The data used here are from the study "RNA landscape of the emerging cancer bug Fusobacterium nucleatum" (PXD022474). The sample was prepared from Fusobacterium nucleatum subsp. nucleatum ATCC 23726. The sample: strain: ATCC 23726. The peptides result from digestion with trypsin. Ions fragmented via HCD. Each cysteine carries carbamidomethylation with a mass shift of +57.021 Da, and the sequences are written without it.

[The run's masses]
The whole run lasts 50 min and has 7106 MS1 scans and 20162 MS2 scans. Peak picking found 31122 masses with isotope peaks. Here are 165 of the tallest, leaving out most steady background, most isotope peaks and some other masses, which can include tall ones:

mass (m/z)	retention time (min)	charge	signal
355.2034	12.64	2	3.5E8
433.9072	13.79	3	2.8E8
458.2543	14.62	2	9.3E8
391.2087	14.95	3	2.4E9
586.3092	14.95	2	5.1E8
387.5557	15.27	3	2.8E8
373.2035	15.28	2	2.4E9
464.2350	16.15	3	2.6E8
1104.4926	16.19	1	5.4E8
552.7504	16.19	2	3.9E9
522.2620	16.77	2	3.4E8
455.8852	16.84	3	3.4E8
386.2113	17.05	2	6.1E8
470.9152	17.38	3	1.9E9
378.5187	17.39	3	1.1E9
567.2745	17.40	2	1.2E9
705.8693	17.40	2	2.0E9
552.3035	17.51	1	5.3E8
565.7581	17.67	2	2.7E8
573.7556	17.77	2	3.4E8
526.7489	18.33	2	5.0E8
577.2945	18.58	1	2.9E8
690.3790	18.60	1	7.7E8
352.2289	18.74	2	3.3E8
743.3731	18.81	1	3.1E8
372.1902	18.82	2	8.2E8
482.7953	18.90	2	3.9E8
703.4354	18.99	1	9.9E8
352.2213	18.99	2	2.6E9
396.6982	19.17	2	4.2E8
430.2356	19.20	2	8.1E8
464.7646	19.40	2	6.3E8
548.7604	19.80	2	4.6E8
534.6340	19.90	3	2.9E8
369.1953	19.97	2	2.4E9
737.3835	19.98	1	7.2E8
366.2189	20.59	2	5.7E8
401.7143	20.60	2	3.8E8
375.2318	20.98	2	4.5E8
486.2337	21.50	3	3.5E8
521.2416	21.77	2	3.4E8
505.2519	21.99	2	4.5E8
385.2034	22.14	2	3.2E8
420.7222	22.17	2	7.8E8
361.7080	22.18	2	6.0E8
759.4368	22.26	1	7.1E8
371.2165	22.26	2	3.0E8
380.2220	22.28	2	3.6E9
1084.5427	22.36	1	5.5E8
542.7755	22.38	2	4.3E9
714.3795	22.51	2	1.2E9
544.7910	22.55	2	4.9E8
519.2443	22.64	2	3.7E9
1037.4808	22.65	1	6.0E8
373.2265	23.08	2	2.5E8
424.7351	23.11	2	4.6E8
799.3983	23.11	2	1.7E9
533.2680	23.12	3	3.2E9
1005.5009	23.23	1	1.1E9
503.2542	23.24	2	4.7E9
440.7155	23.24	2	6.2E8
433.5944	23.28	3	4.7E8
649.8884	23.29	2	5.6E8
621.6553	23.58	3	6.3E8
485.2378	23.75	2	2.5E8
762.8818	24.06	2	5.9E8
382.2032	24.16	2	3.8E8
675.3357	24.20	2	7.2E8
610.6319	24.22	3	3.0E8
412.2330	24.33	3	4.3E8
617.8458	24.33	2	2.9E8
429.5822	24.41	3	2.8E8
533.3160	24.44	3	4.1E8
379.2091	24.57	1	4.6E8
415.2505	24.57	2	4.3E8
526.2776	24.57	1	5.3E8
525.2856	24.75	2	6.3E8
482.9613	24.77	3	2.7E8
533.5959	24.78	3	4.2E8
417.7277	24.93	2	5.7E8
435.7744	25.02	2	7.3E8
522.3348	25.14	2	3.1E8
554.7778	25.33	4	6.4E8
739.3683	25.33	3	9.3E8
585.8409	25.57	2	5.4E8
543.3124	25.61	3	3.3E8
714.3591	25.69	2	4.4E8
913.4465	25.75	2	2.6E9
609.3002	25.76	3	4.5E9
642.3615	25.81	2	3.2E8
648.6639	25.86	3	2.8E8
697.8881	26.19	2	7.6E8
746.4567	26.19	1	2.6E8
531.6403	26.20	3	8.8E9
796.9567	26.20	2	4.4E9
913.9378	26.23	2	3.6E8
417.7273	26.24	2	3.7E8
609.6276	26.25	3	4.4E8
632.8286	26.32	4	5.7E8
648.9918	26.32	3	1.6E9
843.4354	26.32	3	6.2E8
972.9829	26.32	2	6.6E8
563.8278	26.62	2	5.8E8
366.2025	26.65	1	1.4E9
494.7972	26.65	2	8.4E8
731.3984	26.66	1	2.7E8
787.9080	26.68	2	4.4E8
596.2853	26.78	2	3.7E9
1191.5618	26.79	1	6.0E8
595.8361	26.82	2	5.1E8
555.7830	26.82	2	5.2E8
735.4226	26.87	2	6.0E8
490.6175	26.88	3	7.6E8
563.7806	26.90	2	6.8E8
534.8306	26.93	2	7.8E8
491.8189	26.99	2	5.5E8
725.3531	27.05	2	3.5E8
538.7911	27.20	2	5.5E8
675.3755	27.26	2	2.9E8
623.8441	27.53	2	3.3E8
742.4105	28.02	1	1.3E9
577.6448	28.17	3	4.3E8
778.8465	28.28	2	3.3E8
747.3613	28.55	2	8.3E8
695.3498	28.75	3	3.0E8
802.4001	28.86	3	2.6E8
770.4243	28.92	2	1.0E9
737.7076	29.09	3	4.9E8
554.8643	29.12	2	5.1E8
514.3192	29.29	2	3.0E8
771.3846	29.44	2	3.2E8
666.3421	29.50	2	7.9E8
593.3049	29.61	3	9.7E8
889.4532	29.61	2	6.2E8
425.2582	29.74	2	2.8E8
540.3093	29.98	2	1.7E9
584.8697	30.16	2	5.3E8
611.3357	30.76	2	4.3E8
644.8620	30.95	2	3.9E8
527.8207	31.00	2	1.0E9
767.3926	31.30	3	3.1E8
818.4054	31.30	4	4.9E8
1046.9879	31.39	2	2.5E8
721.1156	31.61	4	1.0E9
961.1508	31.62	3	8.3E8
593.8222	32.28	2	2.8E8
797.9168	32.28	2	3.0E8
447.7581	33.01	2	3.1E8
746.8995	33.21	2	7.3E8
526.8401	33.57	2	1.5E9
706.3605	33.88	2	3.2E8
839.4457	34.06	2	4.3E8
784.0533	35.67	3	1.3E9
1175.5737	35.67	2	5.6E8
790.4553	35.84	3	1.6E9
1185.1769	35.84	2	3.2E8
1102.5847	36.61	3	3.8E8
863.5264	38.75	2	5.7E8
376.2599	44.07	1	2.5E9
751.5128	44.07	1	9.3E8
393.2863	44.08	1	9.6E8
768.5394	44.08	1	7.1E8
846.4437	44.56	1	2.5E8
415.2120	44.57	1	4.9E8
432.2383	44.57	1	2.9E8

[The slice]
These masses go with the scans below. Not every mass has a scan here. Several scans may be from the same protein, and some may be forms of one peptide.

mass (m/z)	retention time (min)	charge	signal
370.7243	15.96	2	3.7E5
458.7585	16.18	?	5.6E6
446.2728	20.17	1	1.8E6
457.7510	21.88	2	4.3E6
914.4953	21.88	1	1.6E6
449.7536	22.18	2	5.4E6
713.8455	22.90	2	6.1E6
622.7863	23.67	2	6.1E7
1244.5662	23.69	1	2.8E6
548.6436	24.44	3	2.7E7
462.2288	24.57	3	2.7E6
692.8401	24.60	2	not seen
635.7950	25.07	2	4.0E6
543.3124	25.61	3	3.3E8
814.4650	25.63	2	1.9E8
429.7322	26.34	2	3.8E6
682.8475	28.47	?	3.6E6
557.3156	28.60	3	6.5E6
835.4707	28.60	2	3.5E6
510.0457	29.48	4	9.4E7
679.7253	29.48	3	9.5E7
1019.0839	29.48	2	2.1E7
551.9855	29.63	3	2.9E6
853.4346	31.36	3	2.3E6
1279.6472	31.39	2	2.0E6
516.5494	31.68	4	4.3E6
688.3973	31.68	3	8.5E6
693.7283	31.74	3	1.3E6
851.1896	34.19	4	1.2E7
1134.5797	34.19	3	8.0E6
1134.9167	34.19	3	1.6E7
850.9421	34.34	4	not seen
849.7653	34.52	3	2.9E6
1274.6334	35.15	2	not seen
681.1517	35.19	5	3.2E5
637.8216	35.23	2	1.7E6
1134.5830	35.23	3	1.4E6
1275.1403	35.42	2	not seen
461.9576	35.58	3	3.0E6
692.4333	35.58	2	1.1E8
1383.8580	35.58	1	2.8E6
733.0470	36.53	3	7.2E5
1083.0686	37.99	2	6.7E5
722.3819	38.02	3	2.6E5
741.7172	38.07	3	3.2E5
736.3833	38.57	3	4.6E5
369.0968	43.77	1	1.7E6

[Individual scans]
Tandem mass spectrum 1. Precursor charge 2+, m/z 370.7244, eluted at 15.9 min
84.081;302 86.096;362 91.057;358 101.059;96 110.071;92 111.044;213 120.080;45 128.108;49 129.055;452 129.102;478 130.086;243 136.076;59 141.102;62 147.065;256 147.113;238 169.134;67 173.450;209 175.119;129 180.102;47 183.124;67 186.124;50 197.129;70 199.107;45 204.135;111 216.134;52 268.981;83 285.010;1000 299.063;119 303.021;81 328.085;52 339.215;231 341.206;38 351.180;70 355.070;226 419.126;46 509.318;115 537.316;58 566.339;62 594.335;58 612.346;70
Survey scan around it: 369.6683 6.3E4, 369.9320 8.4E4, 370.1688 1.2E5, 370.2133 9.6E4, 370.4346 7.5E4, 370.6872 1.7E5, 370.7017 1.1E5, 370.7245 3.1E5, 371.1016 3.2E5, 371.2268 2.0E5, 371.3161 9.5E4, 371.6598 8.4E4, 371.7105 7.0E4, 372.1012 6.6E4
Best candidate: (+26)-RVGPTGK
Reliability: likely, 80%
Lower-ranked matches: another sequence or form - long shot, 20%
Annotated peaks:
84.081: Imm-K-NH3
129.102: y_1-H2O
130.086: y_1-NH3
147.113: y_1
183.124: b_1
186.124: y_2-H2O
204.135: y_2
339.215: b_3
509.318: a_5
537.316: b_5
566.339: a_6
594.335: b_6

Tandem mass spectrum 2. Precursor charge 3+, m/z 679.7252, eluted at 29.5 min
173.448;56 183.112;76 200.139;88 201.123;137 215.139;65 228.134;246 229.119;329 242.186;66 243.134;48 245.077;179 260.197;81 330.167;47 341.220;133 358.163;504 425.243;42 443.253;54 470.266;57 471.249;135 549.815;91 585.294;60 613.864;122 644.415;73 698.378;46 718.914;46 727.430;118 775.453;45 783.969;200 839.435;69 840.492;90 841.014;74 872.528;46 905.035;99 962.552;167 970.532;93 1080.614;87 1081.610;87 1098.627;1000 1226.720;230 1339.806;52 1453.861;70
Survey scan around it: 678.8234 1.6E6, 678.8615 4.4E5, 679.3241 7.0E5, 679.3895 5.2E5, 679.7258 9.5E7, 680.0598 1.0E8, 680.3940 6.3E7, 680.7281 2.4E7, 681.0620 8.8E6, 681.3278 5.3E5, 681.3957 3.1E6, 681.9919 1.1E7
Best candidate: IDEIINIKPEIDRVEIK
Reliability: near certain, 99%
Annotated peaks:
200.139: int. IN-CO
201.123: a_2
215.139: int. EI-CO
228.134: int. IN
229.119: b_2
242.186: y_2-H2O
243.134: int. EI
245.077: int. DE
260.197: y_2
330.167: a_3
341.220: int. IIN
358.163: b_3
443.253: a_4
470.266: int. EIIN
471.249: b_4
549.815: y_9 2+
613.864: y_10 2+
644.415: y_5
698.378: b_6
718.914: y_12-NH3 2+
727.430: y_12 2+
775.453: y_13-NH3 2+
783.969: y_13 2+
872.528: y_7
905.035: y_15 2+
962.552: y_16 2+
1080.614: y_9-H2O
1081.610: y_9-NH3
1098.627: y_9
1226.720: y_10
1339.806: y_11
1453.861: y_12

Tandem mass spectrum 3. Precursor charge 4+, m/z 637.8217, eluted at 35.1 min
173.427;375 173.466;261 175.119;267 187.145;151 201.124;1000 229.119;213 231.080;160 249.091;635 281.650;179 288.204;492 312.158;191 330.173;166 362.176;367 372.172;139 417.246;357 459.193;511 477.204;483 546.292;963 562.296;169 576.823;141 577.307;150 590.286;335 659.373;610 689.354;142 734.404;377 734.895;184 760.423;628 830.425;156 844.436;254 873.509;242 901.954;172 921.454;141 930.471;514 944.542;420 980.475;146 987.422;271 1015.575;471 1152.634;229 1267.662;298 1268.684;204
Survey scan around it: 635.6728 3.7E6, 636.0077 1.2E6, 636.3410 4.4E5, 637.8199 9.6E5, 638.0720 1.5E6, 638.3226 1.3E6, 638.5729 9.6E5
Best candidate: DITM(ox)IVGN(deam)GYTVDHAAITLEELR
Reliability: very likely, 90%
Annotated peaks:
175.119: y_1
201.124: a_2
229.119: b_2
231.080: int. TM(ox)-H2O
249.091: int. TM(ox)
288.204: y_2
312.158: b_3-H2O
362.176: int. ITM(ox)
417.246: y_3
459.193: b_4-H2O
477.204: b_4
546.292: y_4
562.296: a_5
576.823: y_10 2+
590.286: b_5
659.373: y_5
689.354: b_6
734.404: y_13 2+
760.423: y_6
844.436: y_15 2+
873.509: y_7
901.954: y_16 2+
921.454: y_17-H2O 2+
930.471: y_17 2+
944.542: y_8
1015.575: y_9
1152.634: y_10
1267.662: y_11

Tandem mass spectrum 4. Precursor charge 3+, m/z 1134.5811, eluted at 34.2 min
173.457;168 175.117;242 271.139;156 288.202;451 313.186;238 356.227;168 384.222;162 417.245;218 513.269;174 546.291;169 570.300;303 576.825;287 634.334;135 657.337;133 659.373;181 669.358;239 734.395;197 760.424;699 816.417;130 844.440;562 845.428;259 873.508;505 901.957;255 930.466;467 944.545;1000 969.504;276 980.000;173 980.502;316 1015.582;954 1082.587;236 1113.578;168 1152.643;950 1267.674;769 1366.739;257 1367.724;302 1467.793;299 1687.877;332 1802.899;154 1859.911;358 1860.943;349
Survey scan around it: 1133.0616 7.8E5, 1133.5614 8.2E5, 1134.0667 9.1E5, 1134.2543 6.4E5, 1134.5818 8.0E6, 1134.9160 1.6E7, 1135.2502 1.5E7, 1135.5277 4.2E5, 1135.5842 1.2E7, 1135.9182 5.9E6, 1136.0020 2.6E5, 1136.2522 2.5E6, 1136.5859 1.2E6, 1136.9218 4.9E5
Against scan 3, the neutral mass is about 853.46 Da heavier. The peaks in common include that scan's y_9, y_10, y_10 2+, y_11, y_13 2+, y_15 2+, y_16 2+ and y_17 2+. Shifted by that mass: that scan's b_2 to 1082.587 (b_12 here).
Best candidate: AALGAEGVGKDITM(ox)IVGN(deam)GYTVDHAAITLEELR
Reliability: near certain, 99%
Annotated peaks:
175.117: y_1
288.202: y_2
313.186: b_4
384.222: b_5
417.245: y_3
513.269: b_6
546.291: y_4
576.825: y_10 2+
634.334: y_11 2+
659.373: y_5
669.358: b_8
734.395: y_13 2+
760.424: y_6
844.440: y_15 2+
873.508: y_7
901.957: y_16 2+
930.466: y_17 2+
944.545: y_8
969.504: b_11
980.000: y_18 2+
980.502: y_18 2+ 13C
1015.582: y_9
1082.587: b_12
1152.643: y_10
1267.674: y_11
1366.739: y_12
1467.793: y_13
1687.877: y_15
1802.899: y_16
1859.911: y_17

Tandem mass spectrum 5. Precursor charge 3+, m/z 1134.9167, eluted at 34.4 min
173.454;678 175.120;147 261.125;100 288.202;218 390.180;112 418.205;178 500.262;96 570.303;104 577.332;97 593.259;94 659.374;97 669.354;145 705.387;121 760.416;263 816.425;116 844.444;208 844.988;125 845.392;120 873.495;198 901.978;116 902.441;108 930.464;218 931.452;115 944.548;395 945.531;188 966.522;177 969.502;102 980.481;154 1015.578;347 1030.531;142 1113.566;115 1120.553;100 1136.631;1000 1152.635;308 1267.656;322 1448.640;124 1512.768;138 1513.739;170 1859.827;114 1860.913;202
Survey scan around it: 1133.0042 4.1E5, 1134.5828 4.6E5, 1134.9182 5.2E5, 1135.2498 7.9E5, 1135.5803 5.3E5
Best candidate: AALGAEGVGKDITM(ox)IVGN(deam)GYTVDHAAITLEELR as its M+1 isotope
Reliability: very likely, 90%
Annotated peaks:
175.120: y_1
288.202: y_2
659.374: y_5
669.354: b_8
760.416: y_6
844.444: y_15 2+
873.495: y_7
930.464: y_17 2+
944.548: y_8
969.502: b_11
1015.578: y_9
1152.635: y_10
1267.656: y_11

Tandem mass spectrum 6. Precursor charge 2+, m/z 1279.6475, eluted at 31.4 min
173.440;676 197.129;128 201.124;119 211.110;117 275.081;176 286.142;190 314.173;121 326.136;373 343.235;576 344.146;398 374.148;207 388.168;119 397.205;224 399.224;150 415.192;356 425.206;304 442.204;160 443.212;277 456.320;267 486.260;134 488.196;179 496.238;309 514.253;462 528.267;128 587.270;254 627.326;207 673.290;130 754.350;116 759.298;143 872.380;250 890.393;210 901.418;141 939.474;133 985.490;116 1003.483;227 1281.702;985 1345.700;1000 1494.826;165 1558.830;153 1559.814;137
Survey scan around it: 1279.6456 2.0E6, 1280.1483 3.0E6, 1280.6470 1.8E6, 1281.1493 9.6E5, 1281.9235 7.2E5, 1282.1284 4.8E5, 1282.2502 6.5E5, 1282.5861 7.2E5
Best candidate: EVDVAINCVNVPNTEM(ox)STILPVK
Reliability: very likely, 90%
Annotated peaks:
197.129: int. VP
201.124: a_2
211.110: b_2-H2O
275.081: int. NC
286.142: int. DVA
314.173: int. VDV
326.136: b_3-H2O
343.235: y_3
344.146: b_3
374.148: int. NCV
388.168: int. INC
399.224: int. DVAI
425.206: b_4-H2O
443.212: b_4
456.320: y_4
486.260: a_5
488.196: int. NCVN
496.238: b_5-H2O
514.253: b_5
627.326: b_6
901.418: b_8
1281.702: y_12-CH4SO
1345.700: y_12
1494.826: y_14-CH4SO
1558.830: y_14

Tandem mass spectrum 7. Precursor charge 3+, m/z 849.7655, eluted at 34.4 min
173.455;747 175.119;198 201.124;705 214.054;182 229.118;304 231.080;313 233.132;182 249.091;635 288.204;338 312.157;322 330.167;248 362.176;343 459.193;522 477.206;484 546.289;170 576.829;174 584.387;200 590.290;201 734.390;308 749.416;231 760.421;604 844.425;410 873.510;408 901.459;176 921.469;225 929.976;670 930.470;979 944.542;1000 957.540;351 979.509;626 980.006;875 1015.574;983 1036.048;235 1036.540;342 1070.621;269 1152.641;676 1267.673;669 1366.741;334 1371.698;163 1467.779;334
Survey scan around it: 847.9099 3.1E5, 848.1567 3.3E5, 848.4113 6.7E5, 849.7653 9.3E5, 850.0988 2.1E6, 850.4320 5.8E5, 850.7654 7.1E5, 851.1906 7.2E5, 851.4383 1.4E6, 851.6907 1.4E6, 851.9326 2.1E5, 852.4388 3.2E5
Relative to scan 3, the neutral mass is about 0.98 Da lighter. The peaks in common include scan 3's y_7, y_8, y_9, y_10, y_10 2+, y_11, y_13 2+ and y_15 2+. Shifted by that mass, divided by the ion's charge: scan 3's y_16 2+ to 901.459, y_17 2+ to 929.976.
Best candidate: DITM(ox)IVGNGYTVDHAAITLEELR
Reliability: near certain, 99%
Annotated peaks:
175.119: y_1
201.124: a_2
229.118: b_2
231.080: int. TM(ox)-H2O
249.091: int. TM(ox)
288.204: y_2
312.157: b_3-H2O
330.167: b_3
362.176: int. ITM(ox)
459.193: b_4-H2O
477.206: b_4
546.289: y_4
576.829: y_10 2+
590.290: b_5
734.390: y_13 2+
760.421: y_6
844.425: y_15 2+
873.510: y_7
901.459: y_16 2+
921.469: y_17-NH3 2+
929.976: y_17 2+
930.470: y_17 2+ 13C
944.542: y_8
979.509: y_18 2+
980.006: y_18 2+ 13C
1015.574: y_9
1036.048: y_19 2+
1036.540: y_19 2+ 13C
1152.641: y_10
1267.673: y_11
1366.741: y_12
1467.779: y_13

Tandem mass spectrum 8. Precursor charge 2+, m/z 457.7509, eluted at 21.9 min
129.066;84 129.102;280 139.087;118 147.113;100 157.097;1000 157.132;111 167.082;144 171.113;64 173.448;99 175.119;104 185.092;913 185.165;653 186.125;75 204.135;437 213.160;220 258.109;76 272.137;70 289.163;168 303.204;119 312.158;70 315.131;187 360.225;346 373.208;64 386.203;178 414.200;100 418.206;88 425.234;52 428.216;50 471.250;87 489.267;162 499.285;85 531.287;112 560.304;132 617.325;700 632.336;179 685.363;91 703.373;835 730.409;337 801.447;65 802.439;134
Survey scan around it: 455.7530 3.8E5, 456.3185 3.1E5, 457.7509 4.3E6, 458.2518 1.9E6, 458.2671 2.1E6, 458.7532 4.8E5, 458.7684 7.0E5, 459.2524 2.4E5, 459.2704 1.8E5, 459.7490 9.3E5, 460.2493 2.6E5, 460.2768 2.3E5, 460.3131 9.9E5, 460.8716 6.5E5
Best candidate: (ac)-AALGAEGVGK
Reliability: very likely, 85%
Lower-ranked matches: another sequence or form - long shot, 15%
Annotated peaks:
129.066: int. GA
129.102: y_1-H2O
147.113: y_1
157.097: a_2
167.082: b_2-H2O
171.113: int. LG
185.092: b_2
186.125: y_2-H2O
204.135: y_2
258.109: int. GAE
303.204: y_3
315.131: int. GAEG
360.225: y_4
489.267: y_5
560.304: y_6
617.325: y_7
730.409: y_8
801.447: y_9

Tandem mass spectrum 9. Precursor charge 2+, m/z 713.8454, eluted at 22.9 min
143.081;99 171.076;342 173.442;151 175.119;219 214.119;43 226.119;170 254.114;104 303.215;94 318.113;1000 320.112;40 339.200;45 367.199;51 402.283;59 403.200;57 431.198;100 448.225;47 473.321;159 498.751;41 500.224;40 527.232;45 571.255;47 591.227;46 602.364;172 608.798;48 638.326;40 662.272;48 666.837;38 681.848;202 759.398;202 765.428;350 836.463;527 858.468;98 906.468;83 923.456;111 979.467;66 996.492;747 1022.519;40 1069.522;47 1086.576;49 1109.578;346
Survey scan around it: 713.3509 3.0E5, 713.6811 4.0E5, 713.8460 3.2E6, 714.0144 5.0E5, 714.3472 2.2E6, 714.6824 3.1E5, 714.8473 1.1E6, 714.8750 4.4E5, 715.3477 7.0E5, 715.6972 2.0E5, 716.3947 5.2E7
Best candidate: (+26)-SGM(ox)LCAYEAVKR
Reliability: very likely, 90%
Annotated peaks:
143.081: a_2
171.076: b_2
175.119: y_1
254.114: b_3-CH4SO
303.215: y_2
318.113: b_3
367.199: b_4-CH4SO
402.283: y_3
403.200: a_4
431.198: b_4
473.321: y_4
498.751: y_8 2+
527.232: b_5-CH4SO
591.227: b_5
602.364: y_5
662.272: b_6
681.848: precursor-CH4SO 2+
765.428: y_6
836.463: y_7
979.467: y_8-NH3
996.492: y_8
1109.578: y_9

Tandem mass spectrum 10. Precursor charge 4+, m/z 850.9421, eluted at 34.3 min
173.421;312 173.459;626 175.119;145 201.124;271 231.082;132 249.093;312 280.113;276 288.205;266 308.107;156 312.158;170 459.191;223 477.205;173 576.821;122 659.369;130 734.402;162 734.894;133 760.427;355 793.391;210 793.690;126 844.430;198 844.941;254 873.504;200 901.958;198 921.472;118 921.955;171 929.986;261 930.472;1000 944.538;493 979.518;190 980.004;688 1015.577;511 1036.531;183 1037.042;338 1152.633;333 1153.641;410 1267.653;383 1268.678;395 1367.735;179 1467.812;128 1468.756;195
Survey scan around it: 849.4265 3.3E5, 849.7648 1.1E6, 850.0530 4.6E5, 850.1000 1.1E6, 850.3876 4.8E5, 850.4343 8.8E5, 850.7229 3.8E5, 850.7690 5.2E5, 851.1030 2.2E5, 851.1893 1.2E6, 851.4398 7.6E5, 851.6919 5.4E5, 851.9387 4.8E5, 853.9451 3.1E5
Against scan 4, this peptide measures about 0.98 Da lighter. Recurring here: scan 4's y_7, y_8, y_9, y_10, y_10 2+, y_11, y_13 2+ and y_15 2+. Moved by the same mass, divided by the ion's charge: that scan's y_17 2+ to 929.986, y_18 2+ to 979.518.
Best candidate: AALGAEGVGKDITM(ox)IVGNGYTVDHAAITLEELR
Reliability: very likely, 90%
Annotated peaks:
175.119: y_1
288.205: y_2
576.821: y_10 2+
659.369: y_5
734.402: y_13 2+
760.427: y_6
844.430: y_15 2+
873.504: y_7
921.472: y_17-NH3 2+
929.986: y_17 2+
944.538: y_8
979.518: y_18 2+
1015.577: y_9
1152.633: y_10
1153.641: y_10 13C
1267.653: y_11

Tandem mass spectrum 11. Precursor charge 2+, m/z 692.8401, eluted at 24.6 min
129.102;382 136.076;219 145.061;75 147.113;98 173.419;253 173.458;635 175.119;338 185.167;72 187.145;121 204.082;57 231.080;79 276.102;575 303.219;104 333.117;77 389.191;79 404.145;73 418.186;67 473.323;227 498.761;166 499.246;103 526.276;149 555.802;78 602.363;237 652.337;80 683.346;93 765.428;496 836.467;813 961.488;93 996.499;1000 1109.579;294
Relative to scan 9, the neutral mass is about 42.01 Da lighter. Recurring here: that scan's y_1, y_2, y_4, y_5, y_6, y_7, y_8 and y_9. Shifted by that mass: scan 9's b_3 to 276.102, b_4 to 389.191.
Best candidate: SGMLCAYEAVKR
Reliability: near certain, 99%
Annotated peaks:
136.076: Imm-Y
145.061: b_2
175.119: y_1
276.102: b_3
303.219: y_2
389.191: b_4
473.323: y_4
602.363: y_5
765.428: y_6
836.467: y_7
996.499: y_8
1109.579: y_9

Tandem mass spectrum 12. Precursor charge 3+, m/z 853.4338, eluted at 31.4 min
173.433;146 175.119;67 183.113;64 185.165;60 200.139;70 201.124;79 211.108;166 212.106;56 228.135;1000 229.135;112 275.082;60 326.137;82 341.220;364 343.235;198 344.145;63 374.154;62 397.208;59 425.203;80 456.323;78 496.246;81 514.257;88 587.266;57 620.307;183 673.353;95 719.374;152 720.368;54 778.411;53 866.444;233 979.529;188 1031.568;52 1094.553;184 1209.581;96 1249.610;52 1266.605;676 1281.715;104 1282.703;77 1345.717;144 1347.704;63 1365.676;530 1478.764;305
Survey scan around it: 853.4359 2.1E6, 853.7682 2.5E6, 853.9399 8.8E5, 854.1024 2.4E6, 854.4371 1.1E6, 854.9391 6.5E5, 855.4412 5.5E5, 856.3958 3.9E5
Same neutral mass as scan 6, in a different charge state and at about the same time. The peaks in common include scan 6's b_3, b_5, y_3, y_4 and y_12.
Best candidate: EVDVAINCVNVPNTEM(ox)STILPVK
Reliability: toss-up, 60%
Lower-ranked matches: another sequence or form - toss-up, 40%
Annotated peaks:
201.124: a_2
211.108: b_2-H2O
326.137: b_3-H2O
343.235: y_3
344.145: b_3
425.203: b_4-H2O
456.323: y_4
496.246: b_5-H2O
514.257: b_5
673.353: y_12 2+
1281.715: y_12-CH4SO
1345.717: y_12
Likely also present: VQIVGDDLFVTNTER (2+, m/z 853.44): y_1 175.119, b_2 228.135, b_3 341.220, y_5 620.307, y_6 719.374, y_7 866.444, y_8 979.529, y_9 1094.553, y_10 1209.581, y_11 1266.605, y_12 1365.676, y_13 1478.764

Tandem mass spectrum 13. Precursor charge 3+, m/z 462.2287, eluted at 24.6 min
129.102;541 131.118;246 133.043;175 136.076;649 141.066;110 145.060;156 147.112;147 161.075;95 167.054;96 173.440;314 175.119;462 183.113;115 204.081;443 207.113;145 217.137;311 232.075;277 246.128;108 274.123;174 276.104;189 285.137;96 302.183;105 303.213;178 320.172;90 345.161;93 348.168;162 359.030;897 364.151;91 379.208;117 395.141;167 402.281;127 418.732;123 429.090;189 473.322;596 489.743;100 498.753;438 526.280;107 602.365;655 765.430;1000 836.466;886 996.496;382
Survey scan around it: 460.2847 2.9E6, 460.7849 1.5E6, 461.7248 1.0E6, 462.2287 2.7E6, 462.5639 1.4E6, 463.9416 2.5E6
Same neutral mass as scan 11, at another charge and at about the same time. Recurring here: that scan's b_3, y_1, y_2, y_4, y_5, y_6, y_7 and y_8.
Best candidate: SGMLCAYEAVKR
Reliability: near certain, 99%
Annotated peaks:
133.043: Imm-C(cam)
136.076: Imm-Y
145.060: b_2
175.119: y_1
204.081: int. CA-CO
232.075: int. CA
246.128: int. LC-CO
274.123: int. LC
276.104: b_3
303.213: y_2
345.161: int. LCA
364.151: int. AYE
395.141: int. CAY
402.281: y_3
418.732: y_7 2+
473.322: y_4
489.743: y_8-H2O 2+
498.753: y_8 2+
602.365: y_5
765.430: y_6
836.466: y_7
996.496: y_8

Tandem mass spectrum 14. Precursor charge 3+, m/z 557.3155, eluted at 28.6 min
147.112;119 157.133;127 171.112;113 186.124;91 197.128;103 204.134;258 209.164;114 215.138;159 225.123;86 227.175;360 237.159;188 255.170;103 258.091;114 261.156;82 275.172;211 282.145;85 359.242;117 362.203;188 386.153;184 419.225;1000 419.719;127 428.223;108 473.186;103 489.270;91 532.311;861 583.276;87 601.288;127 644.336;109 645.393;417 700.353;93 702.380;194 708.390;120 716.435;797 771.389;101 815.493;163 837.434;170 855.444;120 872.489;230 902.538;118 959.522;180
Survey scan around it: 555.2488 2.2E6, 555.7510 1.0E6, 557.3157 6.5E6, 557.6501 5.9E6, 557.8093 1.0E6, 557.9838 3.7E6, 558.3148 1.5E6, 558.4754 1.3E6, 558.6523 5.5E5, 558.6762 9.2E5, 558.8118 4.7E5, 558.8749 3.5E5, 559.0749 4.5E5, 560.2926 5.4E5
Best candidate: (ac)-LVKPCQSVAILGSAGK
Reliability: very likely, 85%
Lower-ranked matches: another sequence or form - long shot, 15%
Annotated peaks:
147.112: y_1
171.112: int. VA
186.124: y_2-H2O
204.134: y_2
227.175: a_2
237.159: b_2-H2O
255.170: b_2
258.091: int. PC
275.172: y_3
362.203: y_4
419.225: y_5
428.223: b_7 2+
532.311: y_6
644.336: y_13 2+
645.393: y_7
708.390: y_14 2+
716.435: y_8
815.493: y_9
837.434: b_7-H2O
855.444: b_7
902.538: y_10

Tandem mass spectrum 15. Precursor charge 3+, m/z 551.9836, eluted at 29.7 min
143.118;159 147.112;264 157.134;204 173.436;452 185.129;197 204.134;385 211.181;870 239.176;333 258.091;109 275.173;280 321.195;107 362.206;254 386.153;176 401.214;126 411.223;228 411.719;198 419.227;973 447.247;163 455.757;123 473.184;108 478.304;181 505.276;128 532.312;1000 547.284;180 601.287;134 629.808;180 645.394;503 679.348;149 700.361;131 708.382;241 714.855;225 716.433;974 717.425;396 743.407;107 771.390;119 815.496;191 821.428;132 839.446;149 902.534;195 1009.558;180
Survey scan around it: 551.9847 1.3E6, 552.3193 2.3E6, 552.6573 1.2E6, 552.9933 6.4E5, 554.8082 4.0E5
Relative to scan 14, the neutral mass is about 16.00 Da lighter. The peaks in common include that scan's y_4, y_5, y_6, y_7, y_8, y_9, y_10 and y_14 2+. Shifted by that mass: scan 14's b_2 to 239.176, b_7 to 839.446.
Best candidate: (+26)-LVKPCQSVAILGSAGK
Reliability: likely, 80%
Lower-ranked matches: another sequence or form - long shot, 20%
Annotated peaks:
147.112: y_1
157.134: int. AI-CO
185.129: int. AI
204.134: y_2
211.181: a_2
239.176: b_2
258.091: int. PC
275.173: y_3
362.206: y_4
386.153: int. PCQ
401.214: y_5-H2O
411.223: b_7-H2O 2+
411.719: b_7-NH3 2+
419.227: y_5
473.184: int. PCQS
505.276: b_9 2+
532.312: y_6
645.394: y_7
708.382: y_14 2+
716.433: y_8
815.496: y_9
821.428: b_7-H2O
839.446: b_7
902.534: y_10
1009.558: b_9

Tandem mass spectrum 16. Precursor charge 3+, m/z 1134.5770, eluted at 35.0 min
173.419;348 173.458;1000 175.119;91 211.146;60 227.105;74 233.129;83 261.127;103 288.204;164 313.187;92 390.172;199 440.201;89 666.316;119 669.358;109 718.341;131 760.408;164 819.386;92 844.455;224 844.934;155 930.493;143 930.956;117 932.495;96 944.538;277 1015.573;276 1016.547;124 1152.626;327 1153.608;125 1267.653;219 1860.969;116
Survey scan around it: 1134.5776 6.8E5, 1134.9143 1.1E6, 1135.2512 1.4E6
Same precursor as scan 4. Shared peaks include that scan's b_8, y_1, y_2, y_6, y_8, y_9, y_10 and y_11.
Best candidate: AALGAEGVGKDITM(ox)IVGN(deam)GYTVDHAAITLEELR
Reliability: very likely, 90%
Annotated peaks:
175.119: y_1
288.204: y_2
313.187: b_4
669.358: b_8
760.408: y_6
944.538: y_8
1015.573: y_9
1152.626: y_10
1267.653: y_11

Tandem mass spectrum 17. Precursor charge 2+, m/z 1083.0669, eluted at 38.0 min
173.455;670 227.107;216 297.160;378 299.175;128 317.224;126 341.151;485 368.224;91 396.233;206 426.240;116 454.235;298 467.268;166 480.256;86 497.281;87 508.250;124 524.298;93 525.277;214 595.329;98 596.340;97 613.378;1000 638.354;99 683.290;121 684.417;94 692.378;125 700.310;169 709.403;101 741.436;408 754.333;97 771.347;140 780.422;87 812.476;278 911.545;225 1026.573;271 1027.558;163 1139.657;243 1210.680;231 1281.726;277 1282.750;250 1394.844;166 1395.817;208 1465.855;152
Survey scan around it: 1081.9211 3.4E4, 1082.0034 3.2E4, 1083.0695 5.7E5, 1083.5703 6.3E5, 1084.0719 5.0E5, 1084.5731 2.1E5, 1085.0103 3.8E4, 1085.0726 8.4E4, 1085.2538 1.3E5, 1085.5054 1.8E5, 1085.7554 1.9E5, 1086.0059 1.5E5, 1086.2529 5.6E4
Best candidate: DMPENLALAALDVAGAPAQVAK
Reliability: near certain, 99%
Annotated peaks:
227.107: int. PE
297.160: int. PAQ
299.175: int. NLA
317.224: y_3
341.151: int. PEN
396.233: int. PAQV
454.235: int. PENL
467.268: int. PAQVA
525.277: int. PENLA
613.378: y_6
683.290: b_6-NH3
684.417: y_7
700.310: b_6
741.436: y_8
771.347: b_7
812.476: y_9
911.545: y_10
1026.573: y_11
1139.657: y_12
1281.726: y_14
1465.855: y_16

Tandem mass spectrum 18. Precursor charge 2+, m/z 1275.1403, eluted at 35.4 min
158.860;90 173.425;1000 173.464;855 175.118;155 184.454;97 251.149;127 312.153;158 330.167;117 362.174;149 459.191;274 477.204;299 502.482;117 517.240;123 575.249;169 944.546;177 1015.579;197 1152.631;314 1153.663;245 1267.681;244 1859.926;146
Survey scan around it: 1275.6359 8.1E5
Best candidate: DITM(ox)IVGN(deam)GYTVDHAAITLEELR as its M+1 isotope
Reliability: very likely, 90%
Annotated peaks:
175.118: y_1
312.153: b_3-H2O
330.167: b_3
362.174: int. ITM(ox)
459.191: b_4-H2O
477.204: b_4
944.546: y_8
1015.579: y_9
1152.631: y_10
1267.681: y_11
1859.926: y_17

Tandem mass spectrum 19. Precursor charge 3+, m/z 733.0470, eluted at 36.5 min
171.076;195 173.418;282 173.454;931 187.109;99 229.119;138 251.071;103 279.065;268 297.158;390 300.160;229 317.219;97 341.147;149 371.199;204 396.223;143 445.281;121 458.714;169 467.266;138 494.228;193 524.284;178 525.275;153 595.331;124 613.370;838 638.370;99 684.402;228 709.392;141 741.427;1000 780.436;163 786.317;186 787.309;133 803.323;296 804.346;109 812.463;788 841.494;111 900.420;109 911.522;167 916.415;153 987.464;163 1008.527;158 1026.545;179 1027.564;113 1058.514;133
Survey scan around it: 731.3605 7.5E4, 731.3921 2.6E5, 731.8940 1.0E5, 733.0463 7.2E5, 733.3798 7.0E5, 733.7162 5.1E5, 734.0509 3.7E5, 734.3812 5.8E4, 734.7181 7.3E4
Against scan 17, this peptide measures about 32.00 Da heavier. The peaks in common include that scan's y_3, y_6, y_7, y_8 and y_9.
Best candidate: DM(diox)PENLALAALDVAGAPAQVAK
Reliability: very likely, 85%
Lower-ranked matches: another sequence or form - long shot, 15%
Annotated peaks:
229.119: int. LD
251.071: a_2
279.065: b_2
297.158: int. PAQ
317.219: y_3
341.147: int. PEN
396.223: int. PAQV
445.281: y_4
467.266: int. PAQVA
613.370: y_6
684.402: y_7
741.427: y_8
803.323: b_7
812.463: y_9
911.522: y_10
916.415: b_8
987.464: b_9
1008.527: y_11-H2O
1026.545: y_11

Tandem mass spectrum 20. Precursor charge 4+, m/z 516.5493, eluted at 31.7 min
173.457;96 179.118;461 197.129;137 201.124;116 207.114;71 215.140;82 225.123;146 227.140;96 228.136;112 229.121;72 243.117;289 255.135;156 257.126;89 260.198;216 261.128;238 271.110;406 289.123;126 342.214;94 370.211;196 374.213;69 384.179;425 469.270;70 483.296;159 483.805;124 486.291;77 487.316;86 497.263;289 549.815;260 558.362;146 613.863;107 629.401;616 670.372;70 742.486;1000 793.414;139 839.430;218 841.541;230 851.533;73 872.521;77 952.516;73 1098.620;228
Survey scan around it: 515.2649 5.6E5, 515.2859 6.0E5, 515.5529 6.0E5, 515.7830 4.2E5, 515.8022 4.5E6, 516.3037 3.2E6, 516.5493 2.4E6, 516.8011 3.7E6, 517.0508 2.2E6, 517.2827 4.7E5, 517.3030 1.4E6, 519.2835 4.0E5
Best candidate: (+26)-IDEIINIKPEIDRVEIK
Reliability: toss-up, 40%
Lower-ranked matches: another sequence or form - toss-up, 60%
Annotated peaks:
227.140: a_2
255.135: b_2
260.198: y_2
384.179: b_3
469.270: a_4
497.263: b_4
549.815: y_9 2+
613.863: y_10 2+
872.521: y_7
1098.620: y_9

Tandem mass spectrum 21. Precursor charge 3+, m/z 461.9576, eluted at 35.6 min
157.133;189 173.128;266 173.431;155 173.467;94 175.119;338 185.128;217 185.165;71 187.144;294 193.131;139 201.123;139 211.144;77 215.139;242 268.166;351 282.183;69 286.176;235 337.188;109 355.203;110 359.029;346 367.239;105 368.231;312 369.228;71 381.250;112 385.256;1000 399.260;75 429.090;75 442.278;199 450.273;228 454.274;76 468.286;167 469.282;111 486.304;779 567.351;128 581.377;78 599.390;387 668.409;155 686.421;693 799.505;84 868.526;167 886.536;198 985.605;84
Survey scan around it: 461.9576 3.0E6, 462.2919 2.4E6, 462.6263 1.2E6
Best candidate: IATLVSLSLTPLR
Reliability: near certain, 99%
Annotated peaks:
157.133: a_2
173.128: int. SL-CO
175.119: y_1
185.128: b_2
187.144: int. TL-CO
193.131: y_3 2+
201.123: int. SL
211.144: int. PL
215.139: int. TL
268.166: b_3-H2O
286.176: b_3
368.231: y_3-NH3
381.250: b_4-H2O
385.256: y_3
399.260: b_4
469.282: y_4-NH3
486.304: y_4
567.351: b_6-H2O
581.377: y_5-H2O
599.390: y_5
668.409: y_6-H2O
686.421: y_6
799.505: y_7
868.526: y_8-H2O
886.536: y_8
985.605: y_9

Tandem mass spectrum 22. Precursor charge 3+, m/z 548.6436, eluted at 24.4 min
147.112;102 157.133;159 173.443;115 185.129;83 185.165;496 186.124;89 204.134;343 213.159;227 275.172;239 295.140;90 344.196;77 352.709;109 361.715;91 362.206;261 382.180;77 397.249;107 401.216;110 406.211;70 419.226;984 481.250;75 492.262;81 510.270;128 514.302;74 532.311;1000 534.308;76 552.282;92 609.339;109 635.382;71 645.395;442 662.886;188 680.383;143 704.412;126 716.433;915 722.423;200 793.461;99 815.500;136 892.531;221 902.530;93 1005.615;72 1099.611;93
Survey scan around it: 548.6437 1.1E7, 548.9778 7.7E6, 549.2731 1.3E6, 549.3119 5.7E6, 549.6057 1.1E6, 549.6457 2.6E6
Best candidate: LVKP(ox)CQSVAILGSAGK
Reliability: toss-up, 50%
Lower-ranked matches: another sequence or form - toss-up, 50%
Annotated peaks:
147.112: y_1
157.133: int. AI-CO
185.129: int. AI
185.165: a_2
186.124: y_2-H2O
204.134: y_2
213.159: b_2
275.172: y_3
344.196: y_4-H2O
362.206: y_4
401.216: y_5-H2O
406.211: b_7-H2O 2+
419.226: y_5
514.302: y_6-H2O
532.311: y_6
645.395: y_7
716.433: y_8
815.500: y_9
902.530: y_10

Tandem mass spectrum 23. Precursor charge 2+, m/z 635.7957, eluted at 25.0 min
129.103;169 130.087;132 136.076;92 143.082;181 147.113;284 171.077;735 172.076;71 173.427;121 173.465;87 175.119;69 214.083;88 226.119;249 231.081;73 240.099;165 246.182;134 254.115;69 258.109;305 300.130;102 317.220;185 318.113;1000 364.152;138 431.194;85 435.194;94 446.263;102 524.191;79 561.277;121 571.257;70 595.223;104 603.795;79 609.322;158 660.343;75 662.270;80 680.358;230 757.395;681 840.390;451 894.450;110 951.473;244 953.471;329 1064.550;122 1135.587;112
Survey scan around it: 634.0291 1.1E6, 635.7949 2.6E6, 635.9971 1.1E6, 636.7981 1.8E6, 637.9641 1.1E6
Against scan 9, this peptide measures about 156.10 Da lighter. The peaks in common include scan 9's b_2, b_3, b_4 and b_6. Shifted by that mass: that scan's y_2 to 147.113 (y_1 here), y_3 to 246.182 (y_2 here), y_4 to 317.220 (y_3 here), y_5 to 446.263 (y_4 here), y_6 to 609.322 (y_5 here).
Best candidate: (+26)-SGM(ox)LCAYEAVK
Reliability: very likely, 90%
Annotated peaks:
129.103: y_1-H2O
130.087: y_1-NH3
136.076: Imm-Y
143.082: a_2
147.113: y_1
171.077: b_2
246.182: y_2
254.115: b_3-CH4SO
317.220: y_3
318.113: b_3
364.152: int. AYE
431.194: b_4
446.263: y_4
603.795: precursor-CH4SO 2+
609.322: y_5
662.270: b_6
680.358: y_6
840.390: y_7
953.471: y_8

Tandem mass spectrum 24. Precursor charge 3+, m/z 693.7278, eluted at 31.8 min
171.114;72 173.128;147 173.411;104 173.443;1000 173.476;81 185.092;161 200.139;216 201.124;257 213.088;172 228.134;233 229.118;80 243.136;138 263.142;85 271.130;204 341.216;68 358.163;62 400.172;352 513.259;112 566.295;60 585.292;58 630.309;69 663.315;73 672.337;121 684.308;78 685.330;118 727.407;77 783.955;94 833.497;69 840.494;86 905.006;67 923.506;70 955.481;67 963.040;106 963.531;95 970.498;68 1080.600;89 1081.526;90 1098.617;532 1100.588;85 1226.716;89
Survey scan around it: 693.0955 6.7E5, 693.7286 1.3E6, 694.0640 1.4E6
Best candidate: (ac)-IDEIINIKPEIDRVEIK
Reliability: toss-up, 40%
Lower-ranked matches: another sequence or form - toss-up, 60%
Annotated peaks:
243.136: a_2
271.130: b_2
341.216: int. IIN
358.163: int. DEI
400.172: b_3
513.259: b_4
783.955: y_13 2+
1080.600: y_9-H2O
1098.617: y_9
1226.716: y_10

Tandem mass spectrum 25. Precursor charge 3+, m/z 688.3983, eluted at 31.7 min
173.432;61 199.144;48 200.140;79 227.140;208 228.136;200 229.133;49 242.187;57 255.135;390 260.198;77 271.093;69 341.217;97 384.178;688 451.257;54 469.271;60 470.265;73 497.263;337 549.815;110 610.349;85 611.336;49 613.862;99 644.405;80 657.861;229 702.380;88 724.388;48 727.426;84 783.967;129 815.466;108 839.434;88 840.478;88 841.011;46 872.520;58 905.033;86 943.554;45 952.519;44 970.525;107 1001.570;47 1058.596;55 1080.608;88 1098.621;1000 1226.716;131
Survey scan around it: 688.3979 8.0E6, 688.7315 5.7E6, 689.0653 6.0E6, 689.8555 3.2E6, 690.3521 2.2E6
Against scan 2, the neutral mass is about 26.02 Da heavier. Shared peaks include that scan's y_7, y_9, y_9 2+, y_10, y_10 2+, y_12 2+, y_13 2+ and y_15 2+. Shifted by that mass: scan 2's b_2 to 255.135, b_3 to 384.178, b_4 to 497.263, b_6 to 724.388.
Best candidate: (+26)-IDEIINIKPEIDRVEIK
Reliability: very likely, 90%
Annotated peaks:
200.140: int. IN-CO
227.140: a_2
228.136: int. IN
242.187: y_2-H2O
255.135: b_2
260.198: y_2
341.217: int. IIN
384.178: b_3
469.271: a_4
470.265: int. EIIN
497.263: b_4
549.815: y_9 2+
610.349: b_5
613.862: y_10 2+
724.388: b_6
727.426: y_12 2+
783.967: y_13 2+
872.520: y_7
905.033: y_15 2+
1001.570: y_8
1080.608: y_9-H2O
1098.621: y_9
1226.716: y_10

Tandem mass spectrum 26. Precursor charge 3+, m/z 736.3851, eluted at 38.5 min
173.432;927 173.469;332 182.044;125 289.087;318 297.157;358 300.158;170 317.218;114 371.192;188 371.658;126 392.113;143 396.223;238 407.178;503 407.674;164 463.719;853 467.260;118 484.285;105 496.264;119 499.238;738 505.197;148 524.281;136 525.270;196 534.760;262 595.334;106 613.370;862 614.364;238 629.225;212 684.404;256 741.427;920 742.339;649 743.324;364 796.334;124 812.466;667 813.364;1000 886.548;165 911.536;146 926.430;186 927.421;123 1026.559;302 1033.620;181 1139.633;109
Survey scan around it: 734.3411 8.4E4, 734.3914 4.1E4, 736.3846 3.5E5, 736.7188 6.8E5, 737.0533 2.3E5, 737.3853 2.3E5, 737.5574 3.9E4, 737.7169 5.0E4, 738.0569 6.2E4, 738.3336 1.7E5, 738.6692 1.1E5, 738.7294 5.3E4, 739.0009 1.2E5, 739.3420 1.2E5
Against scan 17, this peptide measures about 42.01 Da heavier. Recurring here: scan 17's y_3, y_6, y_7, y_8, y_9, y_10, y_11 and y_12.
Best candidate: (+26)-DM(ox)PENLALAALDVAGAPAQVAK
Reliability: toss-up, 60%
Lower-ranked matches: another sequence or form - toss-up, 40%
Annotated peaks:
289.087: b_2
297.157: int. PAQ
300.158: int. ALD
317.218: y_3
371.192: int. AALD
396.223: int. PAQV
467.260: int. PAQVA
525.270: int. PENLA
613.370: y_6
629.225: b_5
684.404: y_7
741.427: y_8
812.466: y_9
911.536: y_10
926.430: b_8
1026.559: y_11
1139.633: y_12

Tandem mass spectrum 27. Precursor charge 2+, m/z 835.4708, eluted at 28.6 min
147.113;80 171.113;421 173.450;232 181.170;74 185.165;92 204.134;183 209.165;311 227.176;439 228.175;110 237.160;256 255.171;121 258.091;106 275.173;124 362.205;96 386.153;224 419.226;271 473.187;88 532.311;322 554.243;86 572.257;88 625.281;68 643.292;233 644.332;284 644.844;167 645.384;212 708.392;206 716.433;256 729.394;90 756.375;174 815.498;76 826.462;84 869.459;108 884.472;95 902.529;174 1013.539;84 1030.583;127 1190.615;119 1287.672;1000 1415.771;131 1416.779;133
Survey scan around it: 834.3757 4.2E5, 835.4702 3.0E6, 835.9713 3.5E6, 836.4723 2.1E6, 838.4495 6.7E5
The same neutral mass as scan 14, at another charge and at about the same time. Recurring here: scan 14's y_5, y_6, y_7, y_8, y_9, y_10, y_13 2+ and y_14 2+.
Best candidate: (ac)-LVKPCQSVAILGSAGK
Reliability: very likely, 85%
Lower-ranked matches: another sequence or form - long shot, 15%
Annotated peaks:
147.113: y_1
171.113: int. VA
204.134: y_2
227.176: a_2
237.160: b_2-H2O
255.171: b_2
258.091: int. PC
275.173: y_3
362.205: y_4
386.153: int. PCQ
419.226: y_5
532.311: y_6
643.292: int. PCQSVA
644.332: y_13 2+
645.384: y_7
708.392: y_14 2+
716.433: y_8
815.498: y_9
826.462: precursor-H2O 2+
902.529: y_10
1030.583: y_11
1190.615: y_12
1287.672: y_13
1415.771: y_14
1416.779: y_14 13C

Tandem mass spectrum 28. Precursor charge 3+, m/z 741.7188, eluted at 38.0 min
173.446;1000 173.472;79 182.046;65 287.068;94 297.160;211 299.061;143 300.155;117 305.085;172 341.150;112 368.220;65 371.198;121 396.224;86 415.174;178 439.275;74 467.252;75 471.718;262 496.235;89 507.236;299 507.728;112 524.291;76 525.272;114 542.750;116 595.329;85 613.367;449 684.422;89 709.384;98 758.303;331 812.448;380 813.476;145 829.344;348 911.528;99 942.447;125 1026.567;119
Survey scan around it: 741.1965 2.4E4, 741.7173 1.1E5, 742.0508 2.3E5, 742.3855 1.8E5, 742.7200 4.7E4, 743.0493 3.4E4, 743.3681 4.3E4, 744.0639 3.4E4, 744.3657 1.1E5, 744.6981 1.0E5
Best candidate: (ac)-DM(ox)PENLALAALDVAGAPAQVAK
Reliability: long shot, 35%
Lower-ranked matches: another sequence or form - likely, 65%
Annotated peaks:
287.068: b_2-H2O
300.155: int. ALD
305.085: b_2
396.224: int. PAQV
613.367: y_6
758.303: b_6
812.448: y_9
829.344: b_7
911.528: y_10
1026.567: y_11

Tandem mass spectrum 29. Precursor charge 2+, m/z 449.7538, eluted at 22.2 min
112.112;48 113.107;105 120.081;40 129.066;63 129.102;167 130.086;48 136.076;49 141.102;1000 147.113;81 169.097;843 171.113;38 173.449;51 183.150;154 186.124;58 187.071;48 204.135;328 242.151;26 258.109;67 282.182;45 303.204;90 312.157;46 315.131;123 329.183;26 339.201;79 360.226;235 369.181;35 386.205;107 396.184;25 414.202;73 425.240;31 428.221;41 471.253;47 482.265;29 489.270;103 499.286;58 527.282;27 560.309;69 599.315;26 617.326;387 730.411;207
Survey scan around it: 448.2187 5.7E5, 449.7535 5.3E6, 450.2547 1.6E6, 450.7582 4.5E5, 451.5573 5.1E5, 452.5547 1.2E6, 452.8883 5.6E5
Compared with scan 8, the neutral mass is about 15.99 Da lighter. The peaks in common include that scan's y_1, y_2, y_3, y_4, y_5, y_6, y_7 and y_8. Moved by the same mass: that scan's b_2 to 169.097.
Best candidate: (+26)-AALGAEGVGK
Reliability: very likely, 85%
Lower-ranked matches: another sequence or form - long shot, 15%
Annotated peaks:
129.066: int. GA
129.102: y_1-H2O
130.086: y_1-NH3
141.102: a_2
147.113: y_1
169.097: b_2
171.113: int. LG
186.124: y_2-H2O
187.071: int. EG
204.135: y_2
242.151: int. ALG
258.109: int. GAE
282.182: b_3
303.204: y_3
315.131: int. GAEG
339.201: b_4
360.226: y_4
471.253: y_5-H2O
489.270: y_5
560.309: y_6
599.315: y_7-H2O
617.326: y_7
730.411: y_8

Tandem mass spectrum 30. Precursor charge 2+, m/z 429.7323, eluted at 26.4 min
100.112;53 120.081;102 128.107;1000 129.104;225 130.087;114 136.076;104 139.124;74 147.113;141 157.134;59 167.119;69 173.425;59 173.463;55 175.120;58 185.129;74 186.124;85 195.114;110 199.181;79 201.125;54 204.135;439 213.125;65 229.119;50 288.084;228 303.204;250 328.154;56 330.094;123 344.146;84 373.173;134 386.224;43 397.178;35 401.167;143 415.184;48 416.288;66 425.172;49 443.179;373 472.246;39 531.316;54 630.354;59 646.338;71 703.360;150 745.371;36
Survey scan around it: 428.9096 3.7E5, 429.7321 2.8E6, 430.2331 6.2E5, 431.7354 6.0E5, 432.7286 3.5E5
Best candidate: (ac)-IGDDLVGK
Reliability: very likely, 90%
Annotated peaks:
128.107: a_1
129.104: y_1-H2O
130.087: y_1-NH3
147.113: y_1
185.129: a_2
186.124: y_2-H2O
195.114: b_2-H2O
201.125: int. DL-CO
204.135: y_2
213.125: b_2
229.119: int. DL
288.084: int. GDD
303.204: y_3
328.154: b_3
344.146: int. DDL
401.167: int. GDDL
415.184: a_4
416.288: y_4
425.172: b_4-H2O
443.179: b_4
531.316: y_5
646.338: y_6
703.360: y_7

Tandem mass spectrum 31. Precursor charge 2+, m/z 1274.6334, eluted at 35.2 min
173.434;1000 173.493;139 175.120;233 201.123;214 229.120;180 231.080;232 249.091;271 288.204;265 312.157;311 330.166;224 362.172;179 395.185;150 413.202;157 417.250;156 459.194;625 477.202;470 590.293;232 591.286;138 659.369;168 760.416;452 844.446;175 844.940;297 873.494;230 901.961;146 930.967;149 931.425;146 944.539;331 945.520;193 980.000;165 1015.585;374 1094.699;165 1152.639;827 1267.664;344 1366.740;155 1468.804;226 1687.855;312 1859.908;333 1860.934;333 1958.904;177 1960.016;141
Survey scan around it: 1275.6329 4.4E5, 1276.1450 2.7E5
The same neutral mass as scan 3, in a different charge state and at about the same time. Recurring here: that scan's y_6, y_7, y_8, y_9, y_10, y_11, y_15 2+ and y_16 2+.
Best candidate: DITM(ox)IVGN(deam)GYTVDHAAITLEELR
Reliability: near certain, 98%
Annotated peaks:
175.120: y_1
201.123: a_2
229.120: b_2
231.080: int. TM(ox)-H2O
249.091: int. TM(ox)
288.204: y_2
312.157: b_3-H2O
330.166: b_3
362.172: int. ITM(ox)
413.202: b_4-CH4SO
417.250: y_3
459.194: b_4-H2O
477.202: b_4
590.293: b_5
659.369: y_5
760.416: y_6
844.446: y_15 2+
873.494: y_7
901.961: y_16 2+
944.539: y_8
980.000: y_18 2+
1015.585: y_9
1152.639: y_10
1267.664: y_11
1366.740: y_12
1687.855: y_15
1859.908: y_17

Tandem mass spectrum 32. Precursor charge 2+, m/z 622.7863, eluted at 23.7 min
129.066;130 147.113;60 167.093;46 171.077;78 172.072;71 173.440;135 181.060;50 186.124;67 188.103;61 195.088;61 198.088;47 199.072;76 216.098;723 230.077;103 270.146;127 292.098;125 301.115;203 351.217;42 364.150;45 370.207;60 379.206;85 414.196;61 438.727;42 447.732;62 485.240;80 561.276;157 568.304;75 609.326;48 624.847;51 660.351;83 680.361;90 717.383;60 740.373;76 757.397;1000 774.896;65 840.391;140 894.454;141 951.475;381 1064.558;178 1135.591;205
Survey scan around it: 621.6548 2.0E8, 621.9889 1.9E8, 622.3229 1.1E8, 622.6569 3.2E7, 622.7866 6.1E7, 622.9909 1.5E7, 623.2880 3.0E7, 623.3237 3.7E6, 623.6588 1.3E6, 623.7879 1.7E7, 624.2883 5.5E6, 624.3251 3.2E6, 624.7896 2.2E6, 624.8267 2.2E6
Relative to scan 23, the neutral mass is about 26.02 Da lighter. Recurring here: that scan's y_1, y_5, y_6 and y_7. Moved by the same mass: scan 23's b_3 to 292.098.
Best candidate: SGM(ox)LCAYEAVK
Reliability: very likely, 90%
Annotated peaks:
147.113: y_1
292.098: b_3
609.326: y_5
680.361: y_6
840.391: y_7
Likely also present: TNVNGGAIALGHPVGASGNR (3+, m/z 621.33): b_2 216.098, y_6 561.276, y_8 757.397, y_9 894.454, y_10 951.475, y_11 1064.558, y_12 1135.591

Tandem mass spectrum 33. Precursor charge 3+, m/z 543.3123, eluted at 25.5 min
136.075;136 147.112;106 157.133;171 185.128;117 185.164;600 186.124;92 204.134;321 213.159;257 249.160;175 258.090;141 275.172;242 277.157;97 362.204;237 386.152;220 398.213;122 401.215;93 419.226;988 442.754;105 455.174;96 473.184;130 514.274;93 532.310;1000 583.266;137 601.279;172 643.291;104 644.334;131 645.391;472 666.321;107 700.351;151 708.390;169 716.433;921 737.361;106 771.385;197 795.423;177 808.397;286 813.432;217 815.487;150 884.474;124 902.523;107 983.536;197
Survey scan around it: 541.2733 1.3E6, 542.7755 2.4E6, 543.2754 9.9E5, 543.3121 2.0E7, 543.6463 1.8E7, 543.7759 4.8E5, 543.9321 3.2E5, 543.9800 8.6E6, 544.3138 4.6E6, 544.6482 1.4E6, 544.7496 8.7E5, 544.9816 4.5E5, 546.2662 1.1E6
Relative to scan 14, this peptide measures about 42.01 Da lighter. Recurring here: scan 14's y_5, y_6, y_7, y_8, y_9, y_10, y_13 2+ and y_14 2+. Moved by the same mass: that scan's b_2 to 213.159, b_7 to 813.432.
Best candidate: LVKPCQSVAILGSAGK
Reliability: near certain, 99%
Annotated peaks:
147.112: y_1
157.133: int. AI-CO
185.128: int. AI
185.164: a_2
186.124: y_2-H2O
204.134: y_2
213.159: b_2
258.090: int. PC
275.172: y_3
362.204: y_4
386.152: int. PCQ
398.213: b_7-H2O 2+
401.215: y_5-H2O
419.226: y_5
473.184: int. PCQS
532.310: y_6
643.291: int. PCQSVA
644.334: y_13 2+
645.391: y_7
708.390: y_14 2+
716.433: y_8
795.423: b_7-H2O
813.432: b_7
815.487: y_9
902.523: y_10
983.536: b_9

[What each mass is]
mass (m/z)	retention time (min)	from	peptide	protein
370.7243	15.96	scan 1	(+26)-RVGPTGK (uncertain)	kdd, if the peptide is right
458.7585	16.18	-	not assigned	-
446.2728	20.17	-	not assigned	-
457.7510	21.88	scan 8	(ac)-AALGAEGVGK	kdd
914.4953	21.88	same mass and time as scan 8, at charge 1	(ac)-AALGAEGVGK	kdd
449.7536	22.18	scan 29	(+26)-AALGAEGVGK	kdd
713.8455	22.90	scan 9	(+26)-SGM(ox)LCAYEAVKR	kdd
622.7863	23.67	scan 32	SGM(ox)LCAYEAVK	kdd
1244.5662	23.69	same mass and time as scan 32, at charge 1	SGM(ox)LCAYEAVK	kdd
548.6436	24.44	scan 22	LVKP(ox)CQSVAILGSAGK (only a guess)	kdd, if the peptide is right
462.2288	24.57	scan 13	SGMLCAYEAVKR	kdd
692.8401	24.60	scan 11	SGMLCAYEAVKR	kdd
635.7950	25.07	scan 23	(+26)-SGM(ox)LCAYEAVK	kdd
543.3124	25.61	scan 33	LVKPCQSVAILGSAGK	kdd
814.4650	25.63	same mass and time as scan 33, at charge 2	LVKPCQSVAILGSAGK	kdd
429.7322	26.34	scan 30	(ac)-IGDDLVGK	kdd
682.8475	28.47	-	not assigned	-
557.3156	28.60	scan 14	(ac)-LVKPCQSVAILGSAGK	kdd
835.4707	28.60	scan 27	(ac)-LVKPCQSVAILGSAGK	kdd
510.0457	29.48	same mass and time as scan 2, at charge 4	IDEIINIKPEIDRVEIK	kdd
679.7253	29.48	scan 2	IDEIINIKPEIDRVEIK	kdd
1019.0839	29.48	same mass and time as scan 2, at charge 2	IDEIINIKPEIDRVEIK	kdd
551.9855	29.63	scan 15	(+26)-LVKPCQSVAILGSAGK (uncertain)	kdd, if the peptide is right
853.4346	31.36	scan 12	EVDVAINCVNVPNTEM(ox)STILPVK (uncertain)	kdd, if the peptide is right
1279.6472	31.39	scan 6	EVDVAINCVNVPNTEM(ox)STILPVK	kdd
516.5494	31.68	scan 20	(+26)-IDEIINIKPEIDRVEIK (only a guess)	kdd, if the peptide is right
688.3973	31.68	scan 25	(+26)-IDEIINIKPEIDRVEIK	kdd
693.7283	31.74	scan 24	(ac)-IDEIINIKPEIDRVEIK (only a guess)	kdd, if the peptide is right
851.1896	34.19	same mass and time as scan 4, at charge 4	AALGAEGVGKDITM(ox)IVGN(deam)GYTVDHAAITLEELR	kdd
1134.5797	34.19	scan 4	AALGAEGVGKDITM(ox)IVGN(deam)GYTVDHAAITLEELR	kdd
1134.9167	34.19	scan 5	AALGAEGVGKDITM(ox)IVGN(deam)GYTVDHAAITLEELR as its M+1 isotope	kdd
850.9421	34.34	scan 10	AALGAEGVGKDITM(ox)IVGNGYTVDHAAITLEELR	kdd
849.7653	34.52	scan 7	DITM(ox)IVGNGYTVDHAAITLEELR	kdd
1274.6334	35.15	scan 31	DITM(ox)IVGN(deam)GYTVDHAAITLEELR	kdd
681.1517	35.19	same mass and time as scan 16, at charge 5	AALGAEGVGKDITM(ox)IVGN(deam)GYTVDHAAITLEELR	kdd
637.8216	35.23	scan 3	DITM(ox)IVGN(deam)GYTVDHAAITLEELR	kdd
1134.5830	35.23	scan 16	AALGAEGVGKDITM(ox)IVGN(deam)GYTVDHAAITLEELR	kdd
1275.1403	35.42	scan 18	DITM(ox)IVGN(deam)GYTVDHAAITLEELR as its M+1 isotope	kdd
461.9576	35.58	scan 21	IATLVSLSLTPLR	kdd
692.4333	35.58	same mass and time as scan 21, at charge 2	IATLVSLSLTPLR	kdd
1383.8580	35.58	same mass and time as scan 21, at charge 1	IATLVSLSLTPLR	kdd
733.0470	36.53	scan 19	DM(diox)PENLALAALDVAGAPAQVAK	kdd
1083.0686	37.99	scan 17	DMPENLALAALDVAGAPAQVAK	kdd
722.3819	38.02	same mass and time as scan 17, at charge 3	DMPENLALAALDVAGAPAQVAK	kdd
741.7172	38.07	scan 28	(ac)-DM(ox)PENLALAALDVAGAPAQVAK (only a guess)	kdd, if the peptide is right
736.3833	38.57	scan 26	(+26)-DM(ox)PENLALAALDVAGAPAQVAK (uncertain)	kdd, if the peptide is right
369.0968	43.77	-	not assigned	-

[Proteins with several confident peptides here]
- Scans 2, 3, 4, 5, 6, 7, 8, 9, 10, 11, 13, 14, 16, 17, 18, 19, 21, 23, 25, 27, 29, 30, 31, 32 and 33: 11 peptides of L-erythro-3,5-diaminohexanoate dehydrogenase (kdd, Q8RHX3). These scans cover residues 97-104, 113-142, 159-208, 260-282 and 299-331 of its 345 residues. Scans 1, 12, 15, 20, 22, 24, 26 and 28 may belong here too.